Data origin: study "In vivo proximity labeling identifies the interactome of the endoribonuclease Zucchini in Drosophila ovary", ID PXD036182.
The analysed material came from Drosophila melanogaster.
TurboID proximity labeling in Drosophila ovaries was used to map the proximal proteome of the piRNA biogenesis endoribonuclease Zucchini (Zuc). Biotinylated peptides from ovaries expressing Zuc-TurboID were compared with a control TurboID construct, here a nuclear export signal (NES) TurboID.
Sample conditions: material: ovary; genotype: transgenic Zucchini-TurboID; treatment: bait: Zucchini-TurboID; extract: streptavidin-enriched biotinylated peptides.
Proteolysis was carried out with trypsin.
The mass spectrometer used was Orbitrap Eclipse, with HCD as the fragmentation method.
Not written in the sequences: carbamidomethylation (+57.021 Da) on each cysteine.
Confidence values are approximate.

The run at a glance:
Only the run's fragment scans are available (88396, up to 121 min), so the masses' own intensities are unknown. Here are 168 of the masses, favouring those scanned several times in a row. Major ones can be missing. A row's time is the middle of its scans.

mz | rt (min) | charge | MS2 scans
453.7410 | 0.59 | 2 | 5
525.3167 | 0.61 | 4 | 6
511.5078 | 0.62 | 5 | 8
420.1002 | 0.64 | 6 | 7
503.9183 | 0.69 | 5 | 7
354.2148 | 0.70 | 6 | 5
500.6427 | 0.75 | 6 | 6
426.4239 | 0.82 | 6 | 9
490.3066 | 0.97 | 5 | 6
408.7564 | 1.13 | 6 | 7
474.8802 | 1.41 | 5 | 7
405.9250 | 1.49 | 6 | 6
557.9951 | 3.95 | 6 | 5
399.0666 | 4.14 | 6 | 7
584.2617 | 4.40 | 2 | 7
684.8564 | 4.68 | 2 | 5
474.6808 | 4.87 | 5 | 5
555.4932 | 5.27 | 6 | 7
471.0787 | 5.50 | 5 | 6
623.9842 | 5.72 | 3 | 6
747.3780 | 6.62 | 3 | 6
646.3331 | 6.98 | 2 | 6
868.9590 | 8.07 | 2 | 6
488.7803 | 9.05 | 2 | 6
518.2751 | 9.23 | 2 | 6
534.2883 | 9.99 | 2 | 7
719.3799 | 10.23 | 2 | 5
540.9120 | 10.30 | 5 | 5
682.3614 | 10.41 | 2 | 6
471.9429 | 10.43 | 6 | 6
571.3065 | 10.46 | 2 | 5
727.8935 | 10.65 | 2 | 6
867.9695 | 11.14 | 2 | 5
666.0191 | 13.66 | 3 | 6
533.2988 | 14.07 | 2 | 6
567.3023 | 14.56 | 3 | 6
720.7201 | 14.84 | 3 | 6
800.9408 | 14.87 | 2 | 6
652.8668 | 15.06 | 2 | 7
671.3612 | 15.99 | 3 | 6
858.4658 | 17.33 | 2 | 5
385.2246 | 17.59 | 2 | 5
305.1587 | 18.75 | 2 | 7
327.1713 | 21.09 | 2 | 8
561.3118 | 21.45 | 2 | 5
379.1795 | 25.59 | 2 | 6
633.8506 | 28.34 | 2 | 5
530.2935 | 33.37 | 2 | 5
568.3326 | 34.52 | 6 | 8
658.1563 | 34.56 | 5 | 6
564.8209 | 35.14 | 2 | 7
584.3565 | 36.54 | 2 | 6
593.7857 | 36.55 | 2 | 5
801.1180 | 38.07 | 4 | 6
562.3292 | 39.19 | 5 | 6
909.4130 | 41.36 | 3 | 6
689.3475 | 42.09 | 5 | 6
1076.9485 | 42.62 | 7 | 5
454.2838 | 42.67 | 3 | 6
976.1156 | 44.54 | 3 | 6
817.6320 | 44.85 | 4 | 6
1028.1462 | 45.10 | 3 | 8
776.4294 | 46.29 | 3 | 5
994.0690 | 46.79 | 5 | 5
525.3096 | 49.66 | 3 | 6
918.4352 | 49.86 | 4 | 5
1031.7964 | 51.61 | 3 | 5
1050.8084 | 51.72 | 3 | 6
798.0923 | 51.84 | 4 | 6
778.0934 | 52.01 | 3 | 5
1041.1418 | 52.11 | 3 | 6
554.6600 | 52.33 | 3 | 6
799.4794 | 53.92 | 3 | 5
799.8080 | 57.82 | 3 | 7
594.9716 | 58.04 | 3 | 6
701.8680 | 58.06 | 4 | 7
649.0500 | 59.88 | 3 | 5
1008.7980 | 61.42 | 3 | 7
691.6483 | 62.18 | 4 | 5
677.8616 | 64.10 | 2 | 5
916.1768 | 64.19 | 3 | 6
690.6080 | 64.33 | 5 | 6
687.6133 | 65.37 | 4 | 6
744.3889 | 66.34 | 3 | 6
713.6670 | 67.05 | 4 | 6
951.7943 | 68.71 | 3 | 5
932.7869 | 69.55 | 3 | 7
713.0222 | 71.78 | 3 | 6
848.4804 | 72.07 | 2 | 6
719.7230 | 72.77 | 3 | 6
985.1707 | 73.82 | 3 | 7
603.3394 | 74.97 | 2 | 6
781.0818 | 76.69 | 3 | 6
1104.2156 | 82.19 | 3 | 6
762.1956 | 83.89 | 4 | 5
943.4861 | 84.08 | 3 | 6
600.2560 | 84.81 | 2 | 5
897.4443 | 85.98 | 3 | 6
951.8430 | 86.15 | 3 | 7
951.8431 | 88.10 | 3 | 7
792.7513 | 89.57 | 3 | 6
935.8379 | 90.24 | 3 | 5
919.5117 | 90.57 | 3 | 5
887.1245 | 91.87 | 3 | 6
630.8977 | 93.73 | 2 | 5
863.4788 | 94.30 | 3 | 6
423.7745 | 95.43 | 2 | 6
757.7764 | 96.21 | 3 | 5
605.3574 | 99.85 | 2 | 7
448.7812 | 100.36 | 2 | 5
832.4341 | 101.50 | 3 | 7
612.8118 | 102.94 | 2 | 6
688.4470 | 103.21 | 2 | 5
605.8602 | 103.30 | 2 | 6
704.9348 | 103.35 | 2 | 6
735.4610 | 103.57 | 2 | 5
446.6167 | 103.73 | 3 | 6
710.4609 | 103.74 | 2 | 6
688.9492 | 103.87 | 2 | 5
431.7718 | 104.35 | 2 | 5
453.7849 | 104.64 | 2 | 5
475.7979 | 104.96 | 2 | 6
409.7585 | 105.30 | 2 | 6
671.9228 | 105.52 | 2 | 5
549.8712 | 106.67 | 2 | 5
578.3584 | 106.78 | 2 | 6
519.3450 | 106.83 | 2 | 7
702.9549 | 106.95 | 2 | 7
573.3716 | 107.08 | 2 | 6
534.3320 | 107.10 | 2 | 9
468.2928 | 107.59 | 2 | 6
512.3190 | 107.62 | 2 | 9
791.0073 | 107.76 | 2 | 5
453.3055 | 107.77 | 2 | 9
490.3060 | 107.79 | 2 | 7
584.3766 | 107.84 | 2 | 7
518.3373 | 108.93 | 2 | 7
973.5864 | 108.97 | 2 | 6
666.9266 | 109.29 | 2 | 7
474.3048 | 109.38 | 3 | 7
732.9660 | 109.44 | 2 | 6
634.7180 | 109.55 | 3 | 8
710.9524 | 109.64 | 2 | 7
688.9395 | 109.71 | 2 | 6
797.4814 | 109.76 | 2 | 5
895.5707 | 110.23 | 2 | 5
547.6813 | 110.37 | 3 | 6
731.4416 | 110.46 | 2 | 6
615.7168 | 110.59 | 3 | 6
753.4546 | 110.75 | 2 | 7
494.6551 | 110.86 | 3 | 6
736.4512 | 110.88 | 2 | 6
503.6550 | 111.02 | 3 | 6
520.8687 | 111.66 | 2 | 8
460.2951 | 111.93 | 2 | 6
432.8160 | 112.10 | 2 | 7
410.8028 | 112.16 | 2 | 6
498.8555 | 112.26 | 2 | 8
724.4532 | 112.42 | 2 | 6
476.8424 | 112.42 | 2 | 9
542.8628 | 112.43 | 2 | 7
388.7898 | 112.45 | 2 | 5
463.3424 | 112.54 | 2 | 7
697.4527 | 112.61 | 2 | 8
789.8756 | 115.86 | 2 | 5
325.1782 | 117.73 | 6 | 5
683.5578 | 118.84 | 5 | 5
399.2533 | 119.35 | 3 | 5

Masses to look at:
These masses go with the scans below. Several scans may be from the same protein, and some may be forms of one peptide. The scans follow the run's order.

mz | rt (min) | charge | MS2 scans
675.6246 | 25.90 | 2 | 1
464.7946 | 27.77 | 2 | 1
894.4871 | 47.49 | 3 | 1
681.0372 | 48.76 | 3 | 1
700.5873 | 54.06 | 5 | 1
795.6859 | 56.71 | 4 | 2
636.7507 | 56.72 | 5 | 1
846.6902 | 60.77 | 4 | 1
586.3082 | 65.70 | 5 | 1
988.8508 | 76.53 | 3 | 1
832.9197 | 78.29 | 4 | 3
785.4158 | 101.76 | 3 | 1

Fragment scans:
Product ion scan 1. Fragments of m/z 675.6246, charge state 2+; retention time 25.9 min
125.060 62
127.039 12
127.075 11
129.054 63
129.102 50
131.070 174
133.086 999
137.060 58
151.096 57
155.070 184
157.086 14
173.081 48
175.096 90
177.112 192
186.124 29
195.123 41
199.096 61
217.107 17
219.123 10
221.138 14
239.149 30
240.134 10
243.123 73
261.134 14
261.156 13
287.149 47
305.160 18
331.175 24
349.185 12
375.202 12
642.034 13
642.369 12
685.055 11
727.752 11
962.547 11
Interpretation: no reliable match

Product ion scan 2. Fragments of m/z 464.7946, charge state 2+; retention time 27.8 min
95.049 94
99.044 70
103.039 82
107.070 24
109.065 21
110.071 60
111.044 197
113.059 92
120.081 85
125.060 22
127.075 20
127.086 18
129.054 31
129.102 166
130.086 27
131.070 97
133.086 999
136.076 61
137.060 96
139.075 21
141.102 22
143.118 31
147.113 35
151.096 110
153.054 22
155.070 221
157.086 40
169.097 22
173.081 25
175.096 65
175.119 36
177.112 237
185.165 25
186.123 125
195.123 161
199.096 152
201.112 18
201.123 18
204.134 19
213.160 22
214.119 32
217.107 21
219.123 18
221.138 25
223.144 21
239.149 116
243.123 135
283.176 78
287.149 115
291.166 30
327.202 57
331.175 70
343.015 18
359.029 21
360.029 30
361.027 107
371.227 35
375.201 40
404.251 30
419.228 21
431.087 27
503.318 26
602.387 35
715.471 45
Interpretation: NVIVVLSGK
Certainty: high, 90%
Source protein: Cytosolic Fe-S cluster assembly factor Nubp2 homolog (Nubp2, Q9VPD2)
What each peak is: 129.102 [y1-H2O]; 130.086 [y1-NH3]; 147.113 [y1]; 186.123 [a2]; 204.134 [y2]; 214.119 [b2]; 291.166 [y3]; 327.202 [b3]; 404.251 [y4]; 503.318 [y5]; 602.387 [y6]; 715.471 [y7]

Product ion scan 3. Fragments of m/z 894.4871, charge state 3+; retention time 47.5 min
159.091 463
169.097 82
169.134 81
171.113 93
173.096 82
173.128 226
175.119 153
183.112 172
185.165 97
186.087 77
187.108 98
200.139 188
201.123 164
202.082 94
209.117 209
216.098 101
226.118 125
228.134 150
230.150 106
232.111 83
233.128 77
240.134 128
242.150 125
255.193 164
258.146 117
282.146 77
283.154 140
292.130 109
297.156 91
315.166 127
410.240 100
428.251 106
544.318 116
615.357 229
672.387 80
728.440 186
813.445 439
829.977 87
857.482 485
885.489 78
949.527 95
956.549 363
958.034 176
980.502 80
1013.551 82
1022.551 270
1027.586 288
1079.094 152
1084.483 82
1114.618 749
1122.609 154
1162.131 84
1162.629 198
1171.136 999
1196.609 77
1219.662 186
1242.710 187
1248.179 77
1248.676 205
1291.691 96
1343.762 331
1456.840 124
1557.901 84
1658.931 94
Interpretation: VSGPPSLEQQTTITKSAVELAQQIR
Certainty: very high, 99%
Source protein: LD38433p (Dmel\CG5112, Q9VBQ5)
What each peak is: 169.097 [b2-H2O]; 171.113 [int(AV)]; 173.128 [int(SL-CO)]; 175.119 [y1]; 183.112 [int(SL-H2O)]; 187.108 [b2]; 201.123 [int(SL)]; 226.118 [b3-H2O]; 230.150 [int(TK)]; 240.134 [int(SAV-H2O)]; 242.150 [int(QI)]; 258.146 [int(SAV)]; 282.146 [int(PPS)]; 544.318 [y4]; 615.357 [y5]; 672.387 [y12^2]; 728.440 [y6]; 813.445 [y22^3]; 829.977 [y15^2]; 857.482 [y7]; 885.489 [y16-NH3^2]; 949.527 [y17-NH3^2]; 956.549 [y8]; 958.034 [y17^2]; 1013.551 [y18-H2O^2]; 1022.551 [y18^2]; 1027.586 [y9]; 1079.094 [y19^2]; 1114.618 [y10]; 1122.609 [y20^2]; 1162.131 [y21-H2O^2]; 1162.629 [y21-NH3^2]; 1171.136 [y21^2]; 1219.662 [y22^2]; 1242.710 [y11]; 1248.179 [y23^2]; 1248.676 [y23^2 M+1]; 1291.691 [y24^2]; 1343.762 [y12]; 1456.840 [y13]; 1557.901 [y14]; 1658.931 [y15]

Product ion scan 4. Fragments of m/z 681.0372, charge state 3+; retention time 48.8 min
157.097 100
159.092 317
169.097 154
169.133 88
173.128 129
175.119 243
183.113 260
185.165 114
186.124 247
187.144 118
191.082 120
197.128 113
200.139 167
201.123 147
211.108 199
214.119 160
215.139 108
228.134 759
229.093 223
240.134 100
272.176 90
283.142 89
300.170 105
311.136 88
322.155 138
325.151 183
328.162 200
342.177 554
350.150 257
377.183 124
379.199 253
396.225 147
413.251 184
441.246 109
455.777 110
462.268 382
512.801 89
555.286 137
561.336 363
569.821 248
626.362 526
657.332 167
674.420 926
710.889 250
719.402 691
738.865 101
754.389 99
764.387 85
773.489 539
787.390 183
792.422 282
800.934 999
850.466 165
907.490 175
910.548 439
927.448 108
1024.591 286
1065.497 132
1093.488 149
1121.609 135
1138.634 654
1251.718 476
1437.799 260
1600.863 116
Interpretation: LNNVYWLNNHVIVSLSR
Certainty: very high, 99%
Source protein: Gem-associated protein 5 (rig, Q86BY9)
What each peak is: 159.092 [immonium W]; 173.128 [int(SL-CO)]; 175.119 [y1]; 183.113 [int(SL-H2O)]; 186.124 [int(NV-CO)]; 200.139 [a2]; 201.123 [int(SL)]; 211.108 [b2-NH3]; 214.119 [int(NV)]; 228.134 [b2]; 229.093 [int(NN)]; 272.176 [int(WL-CO)]; 300.170 [int(WL)]; 322.155 [int(YW-CO)]; 325.151 [b3-NH3]; 328.162 [int(NNV)]; 342.177 [b3]; 350.150 [int(YW)]; 377.183 [int(NVY)]; 413.251 [a4]; 441.246 [b4]; 455.777 [y8^2]; 462.268 [y4]; 512.801 [y9^2]; 561.336 [y5]; 569.821 [y10^2]; 626.362 [y11^2]; 674.420 [y6]; 710.889 [y12-NH3^2]; 719.402 [y12^2]; 773.489 [y7]; 792.422 [y13-NH3^2]; 800.934 [y13^2]; 850.466 [y14^2]; 907.490 [y15^2]; 910.548 [y8]; 1024.591 [y9]; 1121.609 [y10-NH3]; 1138.634 [y10]; 1251.718 [y11]; 1437.799 [y12]; 1600.863 [y13]

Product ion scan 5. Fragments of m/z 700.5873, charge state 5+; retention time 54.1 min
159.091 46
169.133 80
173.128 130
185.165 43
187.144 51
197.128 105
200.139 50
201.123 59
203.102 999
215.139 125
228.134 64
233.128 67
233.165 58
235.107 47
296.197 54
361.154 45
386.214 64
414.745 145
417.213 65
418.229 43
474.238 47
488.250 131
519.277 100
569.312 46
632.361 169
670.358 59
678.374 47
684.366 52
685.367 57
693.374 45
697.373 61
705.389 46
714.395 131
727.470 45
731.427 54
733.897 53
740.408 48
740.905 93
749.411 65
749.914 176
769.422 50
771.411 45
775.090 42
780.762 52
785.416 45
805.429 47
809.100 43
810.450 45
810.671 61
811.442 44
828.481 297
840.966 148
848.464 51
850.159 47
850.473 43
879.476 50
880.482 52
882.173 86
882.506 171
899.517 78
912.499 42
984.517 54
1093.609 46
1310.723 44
Interpretation: SICPKVDALLNVKWASKSLTQPYAPVLTAAEK
Certainty: high, 90%
Source protein: Gem-associated protein 5 (rig, Q86BY9)
What each peak is: 159.091 [immonium W]; 173.128 [a2]; 201.123 [b2]; 361.154 [b3]; 414.745 [y8^2]; 418.229 [y4]; 519.277 [y5]; 632.361 [y6]; 685.367 [b6]; 731.427 [y7]; 780.762 [b21^3]; 828.481 [y8]; 848.464 [b15^2]; 850.473 [y16-NH3^2]; 899.517 [y9]; 984.517 [b9]; 1310.723 [b12]

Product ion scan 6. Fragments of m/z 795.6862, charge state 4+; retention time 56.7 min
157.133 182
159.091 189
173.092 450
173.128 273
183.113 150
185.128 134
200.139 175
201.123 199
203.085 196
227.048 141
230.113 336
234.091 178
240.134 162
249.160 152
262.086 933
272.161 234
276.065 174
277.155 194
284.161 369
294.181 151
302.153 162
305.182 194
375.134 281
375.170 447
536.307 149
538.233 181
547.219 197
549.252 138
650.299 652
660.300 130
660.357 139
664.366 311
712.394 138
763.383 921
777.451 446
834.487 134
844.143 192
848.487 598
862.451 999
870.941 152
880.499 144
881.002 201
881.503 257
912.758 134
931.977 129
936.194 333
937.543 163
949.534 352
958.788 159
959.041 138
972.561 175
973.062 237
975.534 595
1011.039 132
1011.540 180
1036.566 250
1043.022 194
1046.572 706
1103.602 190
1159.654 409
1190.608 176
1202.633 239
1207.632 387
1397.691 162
Interpretation: TCLYLTQKELNKSALEKLAIVLTEDSAK
Certainty: high, 90%
Source protein: Gem-associated protein 5 (rig, Q86BY9)
What each peak is: 157.133 [int(AL-CO)]; 185.128 [int(AL)]; 200.139 [y2-H2O]; 201.123 [y2-NH3]; 230.113 [int(TQ)]; 234.091 [a2]; 249.160 [int(LY-CO)]; 262.086 [b2]; 277.155 [int(LY)]; 305.182 [y3]; 375.170 [b3]; 538.233 [b4]; 549.252 [y5]; 650.299 [y6]; 763.383 [y7]; 844.143 [b22^3]; 862.451 [y8]; 881.503 [y24^3]; 975.534 [y9]; 1011.039 [b17^2]; 1011.540 [b17^2 M+1]; 1046.572 [y10]; 1159.654 [y11]
Further peaks fit a co-eluting peptide: TAVCDIPPRGLKM[Oxidation]SATFIGNSTAIQELFK (4+), giving 173.092 [b2]; 272.161 [b3]; 294.181 [y2]; 536.307 [y4]; 547.219 [b5]; 660.300 [b6]; 664.366 [y5]; 777.451 [y6]; 848.487 [y7]; 949.534 [y8]; 1036.566 [y9]; 1207.632 [y11]

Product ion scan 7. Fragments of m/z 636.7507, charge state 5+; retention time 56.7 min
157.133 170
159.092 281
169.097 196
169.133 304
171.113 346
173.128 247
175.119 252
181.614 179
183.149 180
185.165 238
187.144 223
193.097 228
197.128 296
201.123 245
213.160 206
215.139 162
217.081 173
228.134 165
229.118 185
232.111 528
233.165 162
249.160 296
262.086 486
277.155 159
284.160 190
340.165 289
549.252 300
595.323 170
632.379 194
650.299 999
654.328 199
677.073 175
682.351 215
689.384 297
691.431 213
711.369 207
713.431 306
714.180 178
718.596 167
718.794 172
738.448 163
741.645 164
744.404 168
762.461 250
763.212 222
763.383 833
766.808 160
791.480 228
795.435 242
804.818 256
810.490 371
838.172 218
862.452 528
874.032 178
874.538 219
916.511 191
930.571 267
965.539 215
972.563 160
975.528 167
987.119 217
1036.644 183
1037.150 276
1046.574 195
Same neutral mass as scan 6, in a different charge state and at about the same time. Shared peaks include that scan's b2, y5, y6, y7, y8, y9 and y10.
Interpretation: TCLYLTQKELNKSALEKLAIVLTEDSAK
Certainty: high, 90%
Source protein: Gem-associated protein 5 (rig, Q86BY9)
What each peak is: 201.123 [y2-NH3]; 262.086 [b2]; 549.252 [y5]; 650.299 [y6]; 763.383 [y7]; 862.452 [y8]; 965.539 [y18^2]; 975.528 [y9]; 1046.574 [y10]

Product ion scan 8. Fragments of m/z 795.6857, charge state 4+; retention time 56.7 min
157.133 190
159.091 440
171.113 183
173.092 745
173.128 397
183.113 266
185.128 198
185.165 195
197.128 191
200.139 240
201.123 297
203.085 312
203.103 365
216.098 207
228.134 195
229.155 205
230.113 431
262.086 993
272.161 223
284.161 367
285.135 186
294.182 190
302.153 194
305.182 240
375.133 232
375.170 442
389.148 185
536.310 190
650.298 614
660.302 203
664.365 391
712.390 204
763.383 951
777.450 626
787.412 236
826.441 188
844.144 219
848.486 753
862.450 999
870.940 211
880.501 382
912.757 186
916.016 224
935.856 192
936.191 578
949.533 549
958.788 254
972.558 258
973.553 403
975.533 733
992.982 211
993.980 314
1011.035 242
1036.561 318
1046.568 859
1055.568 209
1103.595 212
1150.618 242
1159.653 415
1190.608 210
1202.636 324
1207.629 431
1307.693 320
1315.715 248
Same precursor as scan 6 and at about the same time. Shared peaks include scan 6's b22^3, y3, y6, y7, y8, y9, y10 and y11.
Interpretation: TCLYLTQKELNKSALEKLAIVLTEDSAK
Certainty: high, 90%
Source protein: Gem-associated protein 5 (rig, Q86BY9)
What each peak is: 200.139 [y2-H2O]; 201.123 [y2-NH3]; 262.086 [b2]; 305.182 [y3]; 375.170 [b3]; 650.298 [y6]; 763.383 [y7]; 844.144 [b22^3]; 862.450 [y8]; 935.856 [y25^3]; 936.191 [y25^3 M+1]; 973.553 [y26^3]; 975.533 [y9]; 1011.035 [b17^2]; 1046.568 [y10]; 1159.653 [y11]
Further peaks fit a co-eluting peptide: TAVCDIPPRGLKM[Oxidation]SATFIGNSTAIQELFK (4+), giving 173.092 [b2]; 272.161 [b3]; 294.182 [y2]; 536.310 [y4]; 660.302 [b6]; 664.365 [y5]; 777.450 [y6]; 848.486 [y7]; 949.533 [y8]; 1036.561 [y9]; 1207.629 [y11]

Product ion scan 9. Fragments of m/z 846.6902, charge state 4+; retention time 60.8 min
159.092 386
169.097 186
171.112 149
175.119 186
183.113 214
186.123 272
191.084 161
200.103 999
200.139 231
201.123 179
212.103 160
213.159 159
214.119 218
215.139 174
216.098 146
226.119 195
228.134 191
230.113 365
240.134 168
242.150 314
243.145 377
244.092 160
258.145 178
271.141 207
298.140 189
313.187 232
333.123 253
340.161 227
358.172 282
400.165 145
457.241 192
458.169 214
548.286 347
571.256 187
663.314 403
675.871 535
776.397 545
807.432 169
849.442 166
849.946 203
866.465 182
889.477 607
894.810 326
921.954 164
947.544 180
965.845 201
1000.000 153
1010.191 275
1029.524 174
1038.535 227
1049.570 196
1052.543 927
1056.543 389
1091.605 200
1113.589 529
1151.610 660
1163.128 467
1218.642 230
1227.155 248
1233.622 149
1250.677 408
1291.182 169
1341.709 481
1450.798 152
Interpretation: AGAASMNVTQQVEYVKQEAKVVYLLDCLQK
Certainty: very high, 99%
Source protein: ATP-dependent RNA helicase abstrakt (abs, Q9V3C0)
What each peak is: 183.113 [int(VT-H2O)]; 186.123 [int(NV-CO)]; 200.103 [b3]; 200.139 [int(AK)]; 201.123 [int(VT)]; 212.103 [int(TQ-H2O)]; 214.119 [int(NV)]; 228.134 [int(QV)]; 230.113 [int(TQ)]; 242.150 [int(LQ)]; 243.145 [a4]; 258.145 [y2-NH3]; 271.141 [b4]; 333.123 [int(SMN)]; 340.161 [b5-H2O]; 358.172 [b5]; 457.241 [int(VTQQ)]; 548.286 [y4]; 663.314 [y5]; 776.397 [y6]; 889.477 [y7]; 894.810 [y22^3]; 965.845 [y24^3]; 1038.535 [y26^3]; 1052.543 [y8]; 1113.589 [y18^2]; 1151.610 [y9]; 1163.128 [y19^2]; 1218.642 [y20-NH3^2]; 1227.155 [y20^2]; 1250.677 [y10]; 1291.182 [y21^2]; 1341.709 [y22^2]

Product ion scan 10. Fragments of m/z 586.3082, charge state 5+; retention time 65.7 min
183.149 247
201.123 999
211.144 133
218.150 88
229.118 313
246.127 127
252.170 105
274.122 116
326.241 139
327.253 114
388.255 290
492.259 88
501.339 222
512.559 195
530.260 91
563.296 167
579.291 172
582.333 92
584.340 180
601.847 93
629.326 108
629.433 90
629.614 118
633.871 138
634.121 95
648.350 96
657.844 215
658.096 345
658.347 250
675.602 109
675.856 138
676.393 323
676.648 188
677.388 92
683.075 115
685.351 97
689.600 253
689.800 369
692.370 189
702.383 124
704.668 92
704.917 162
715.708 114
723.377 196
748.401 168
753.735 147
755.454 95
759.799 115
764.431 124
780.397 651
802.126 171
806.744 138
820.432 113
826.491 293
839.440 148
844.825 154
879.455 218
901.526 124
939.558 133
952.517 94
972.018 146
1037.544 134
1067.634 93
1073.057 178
Interpretation: DIAPLCLAMSTFKLREELEQHIANK
Certainty: high, 90%
Source protein: Gem-associated protein 5 (rig, Q86BY9)
What each peak is: 201.123 [a2]; 229.118 [b2]; 582.333 [y5]; 648.350 [y16^3]; 715.708 [y18^3]; 806.744 [y20^3]; 839.440 [y7]; 952.517 [y8]; 972.018 [y16^2]; 1037.544 [y17^2]; 1073.057 [y18^2]

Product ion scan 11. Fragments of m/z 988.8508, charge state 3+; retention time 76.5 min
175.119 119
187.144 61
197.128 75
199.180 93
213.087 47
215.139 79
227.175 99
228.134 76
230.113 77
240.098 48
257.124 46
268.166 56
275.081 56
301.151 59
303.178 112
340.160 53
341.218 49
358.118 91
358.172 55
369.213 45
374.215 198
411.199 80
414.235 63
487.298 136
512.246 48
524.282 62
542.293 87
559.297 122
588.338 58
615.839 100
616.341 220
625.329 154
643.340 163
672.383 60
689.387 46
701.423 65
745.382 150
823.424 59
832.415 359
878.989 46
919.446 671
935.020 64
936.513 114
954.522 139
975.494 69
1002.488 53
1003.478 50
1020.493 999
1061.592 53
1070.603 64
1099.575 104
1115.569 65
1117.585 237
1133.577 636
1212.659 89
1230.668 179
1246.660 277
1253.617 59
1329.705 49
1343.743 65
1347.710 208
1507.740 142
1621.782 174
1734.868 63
Interpretation: LTAGAGATPTLYLINCTLLTSSEELAQR
Certainty: very high, 99%
Source protein: LOBE (PRAS40, Q7JXA2)
What each peak is: 175.119 [y1]; 187.144 [a2]; 197.128 [b2-H2O]; 199.180 [int(LI-CO)]; 215.139 [b2]; 227.175 [int(LI)]; 228.134 [int(IN)]; 230.113 [int(TAG)]; 257.124 [int(AGAG)]; 268.166 [b3-H2O]; 275.081 [int(NC)]; 301.151 [int(TAGA)]; 303.178 [y2]; 341.218 [int(LIN)]; 374.215 [y3]; 414.235 [b5]; 487.298 [y4]; 524.282 [b7-H2O]; 542.293 [b7]; 588.338 [int(PTLYL)]; 616.341 [y5]; 625.329 [b8-H2O]; 643.340 [b8]; 701.423 [int(PTLYLI)]; 745.382 [y6]; 823.424 [b10-H2O]; 832.415 [y7]; 919.446 [y8]; 936.513 [b11-H2O]; 954.522 [b11]; 1002.488 [y9-H2O]; 1020.493 [y9]; 1099.575 [b12-H2O]; 1115.569 [y10-H2O]; 1117.585 [b12]; 1133.577 [y10]; 1212.659 [b13-H2O]; 1230.668 [b13]; 1246.660 [y11]; 1329.705 [y12-H2O]; 1343.743 [b14]; 1347.710 [y12]; 1507.740 [y13]; 1621.782 [y14]; 1734.868 [y15]

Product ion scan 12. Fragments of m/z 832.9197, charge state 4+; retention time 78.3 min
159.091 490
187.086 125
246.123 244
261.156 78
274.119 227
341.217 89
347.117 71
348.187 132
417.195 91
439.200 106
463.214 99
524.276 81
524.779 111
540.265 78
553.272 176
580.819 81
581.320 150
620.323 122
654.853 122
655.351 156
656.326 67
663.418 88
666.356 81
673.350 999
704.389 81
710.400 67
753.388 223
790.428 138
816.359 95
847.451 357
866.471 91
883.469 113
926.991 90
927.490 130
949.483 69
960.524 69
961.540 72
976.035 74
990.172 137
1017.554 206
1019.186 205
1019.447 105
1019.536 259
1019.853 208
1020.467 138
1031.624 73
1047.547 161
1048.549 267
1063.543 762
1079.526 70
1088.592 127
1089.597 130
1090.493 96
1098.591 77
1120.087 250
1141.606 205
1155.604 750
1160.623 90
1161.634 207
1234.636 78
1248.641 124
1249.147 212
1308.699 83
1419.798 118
Interpretation: SWSPFIRQSALFARYVTDIAWCPLDSNK
Certainty: high, 90%
Source protein: Gem-associated protein 5 (rig, Q86BY9)
What each peak is: 159.091 [immonium W]; 246.123 [a2]; 261.156 [y2]; 274.119 [b2]; 347.117 [int(WC)]; 348.187 [y3]; 417.195 [y7^2]; 463.214 [y4]; 656.326 [y6-NH3]; 673.350 [y6]; 816.359 [y7-NH3]; 990.172 [y25^3]; 1019.186 [y26^3]; 1063.543 [b18^2]; 1090.493 [y9]; 1120.087 [b19^2]; 1155.604 [b20^2]; 1248.641 [b21^2]; 1249.147 [b21^2 M+1]

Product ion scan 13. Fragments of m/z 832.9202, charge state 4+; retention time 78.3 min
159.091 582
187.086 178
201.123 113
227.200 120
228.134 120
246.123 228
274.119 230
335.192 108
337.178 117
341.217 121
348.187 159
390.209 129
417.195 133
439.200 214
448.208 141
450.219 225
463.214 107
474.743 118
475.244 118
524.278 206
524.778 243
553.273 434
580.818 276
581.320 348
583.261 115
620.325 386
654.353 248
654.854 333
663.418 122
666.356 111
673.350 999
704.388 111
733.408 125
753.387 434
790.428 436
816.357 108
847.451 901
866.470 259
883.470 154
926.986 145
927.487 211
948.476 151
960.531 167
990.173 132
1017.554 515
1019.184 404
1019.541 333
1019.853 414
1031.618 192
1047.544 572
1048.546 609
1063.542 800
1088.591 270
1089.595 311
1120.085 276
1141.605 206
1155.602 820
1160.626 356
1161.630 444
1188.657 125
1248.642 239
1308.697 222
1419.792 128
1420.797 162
The same precursor as scan 12 and at about the same time. The peaks in common include scan 12's b20^2, b21^2, y3, y4, y6, y7^2, y25^3 and y26^3.
Interpretation: SWSPFIRQSALFARYVTDIAWCPLDSNK
Certainty: high, 90%
Source protein: Gem-associated protein 5 (rig, Q86BY9)
What each peak is: 159.091 [immonium W]; 246.123 [a2]; 274.119 [b2]; 337.178 [y6^2]; 348.187 [y3]; 417.195 [y7^2]; 463.214 [y4]; 673.350 [y6]; 816.357 [y7-NH3]; 990.173 [y25^3]; 1019.184 [y26^3]; 1063.542 [b18^2]; 1120.085 [b19^2]; 1155.602 [b20^2]; 1248.642 [b21^2]

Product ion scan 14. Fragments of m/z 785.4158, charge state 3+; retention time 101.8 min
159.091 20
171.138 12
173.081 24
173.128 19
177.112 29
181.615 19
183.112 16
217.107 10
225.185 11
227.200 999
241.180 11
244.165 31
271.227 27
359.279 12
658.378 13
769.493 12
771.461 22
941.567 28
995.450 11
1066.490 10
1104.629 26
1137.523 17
Interpretation: ILGQSDYSMAAIYGLIDSVLPK
Certainty: high, 90%
Source protein: LD38433p (Dmel\CG5112, Q9VBQ5)
What each peak is: 244.165 [y2]; 658.378 [y6]; 771.461 [y7]; 941.567 [y9]; 995.450 [b9]; 1066.490 [b10]; 1104.629 [y10]; 1137.523 [b11]

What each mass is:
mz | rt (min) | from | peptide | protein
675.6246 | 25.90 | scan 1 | unlabelled | -
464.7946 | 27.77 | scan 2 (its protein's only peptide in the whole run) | NVIVVLSGK | Nubp2 (rests on one peptide)
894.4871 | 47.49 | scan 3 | VSGPPSLEQQTTITKSAVELAQQIR | LD38433p (Q9VBQ5)
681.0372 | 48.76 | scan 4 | LNNVYWLNNHVIVSLSR | rig
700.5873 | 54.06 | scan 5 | SICPKVDALLNVKWASKSLTQPYAPVLTAAEK | rig
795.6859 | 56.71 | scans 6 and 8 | TCLYLTQKELNKSALEKLAIVLTEDSAK | rig
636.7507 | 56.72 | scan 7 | TCLYLTQKELNKSALEKLAIVLTEDSAK | rig
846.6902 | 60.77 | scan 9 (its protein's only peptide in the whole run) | AGAASMNVTQQVEYVKQEAKVVYLLDCLQK | abs (rests on one peptide)
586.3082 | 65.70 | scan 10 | DIAPLCLAMSTFKLREELEQHIANK | rig
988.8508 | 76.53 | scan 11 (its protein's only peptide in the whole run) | LTAGAGATPTLYLINCTLLTSSEELAQR | PRAS40 (rests on one peptide)
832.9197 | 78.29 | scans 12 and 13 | SWSPFIRQSALFARYVTDIAWCPLDSNK | rig
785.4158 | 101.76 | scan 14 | ILGQSDYSMAAIYGLIDSVLPK | LD38433p (Q9VBQ5)

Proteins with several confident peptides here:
- Scans 3 and 14: 2 peptides of LD38433p (Dmel\CG5112, Q9VBQ5). These scans cover residues 37-61 and 390-411 of its 523 residues.
- Scans 4, 5, 6, 7, 8, 10, 12 and 13: 5 peptides of Gem-associated protein 5 (rig, Q86BY9). These scans cover residues 480-496, 729-756, 873-904, 989-1016 and 1051-1075 of its 1235 residues.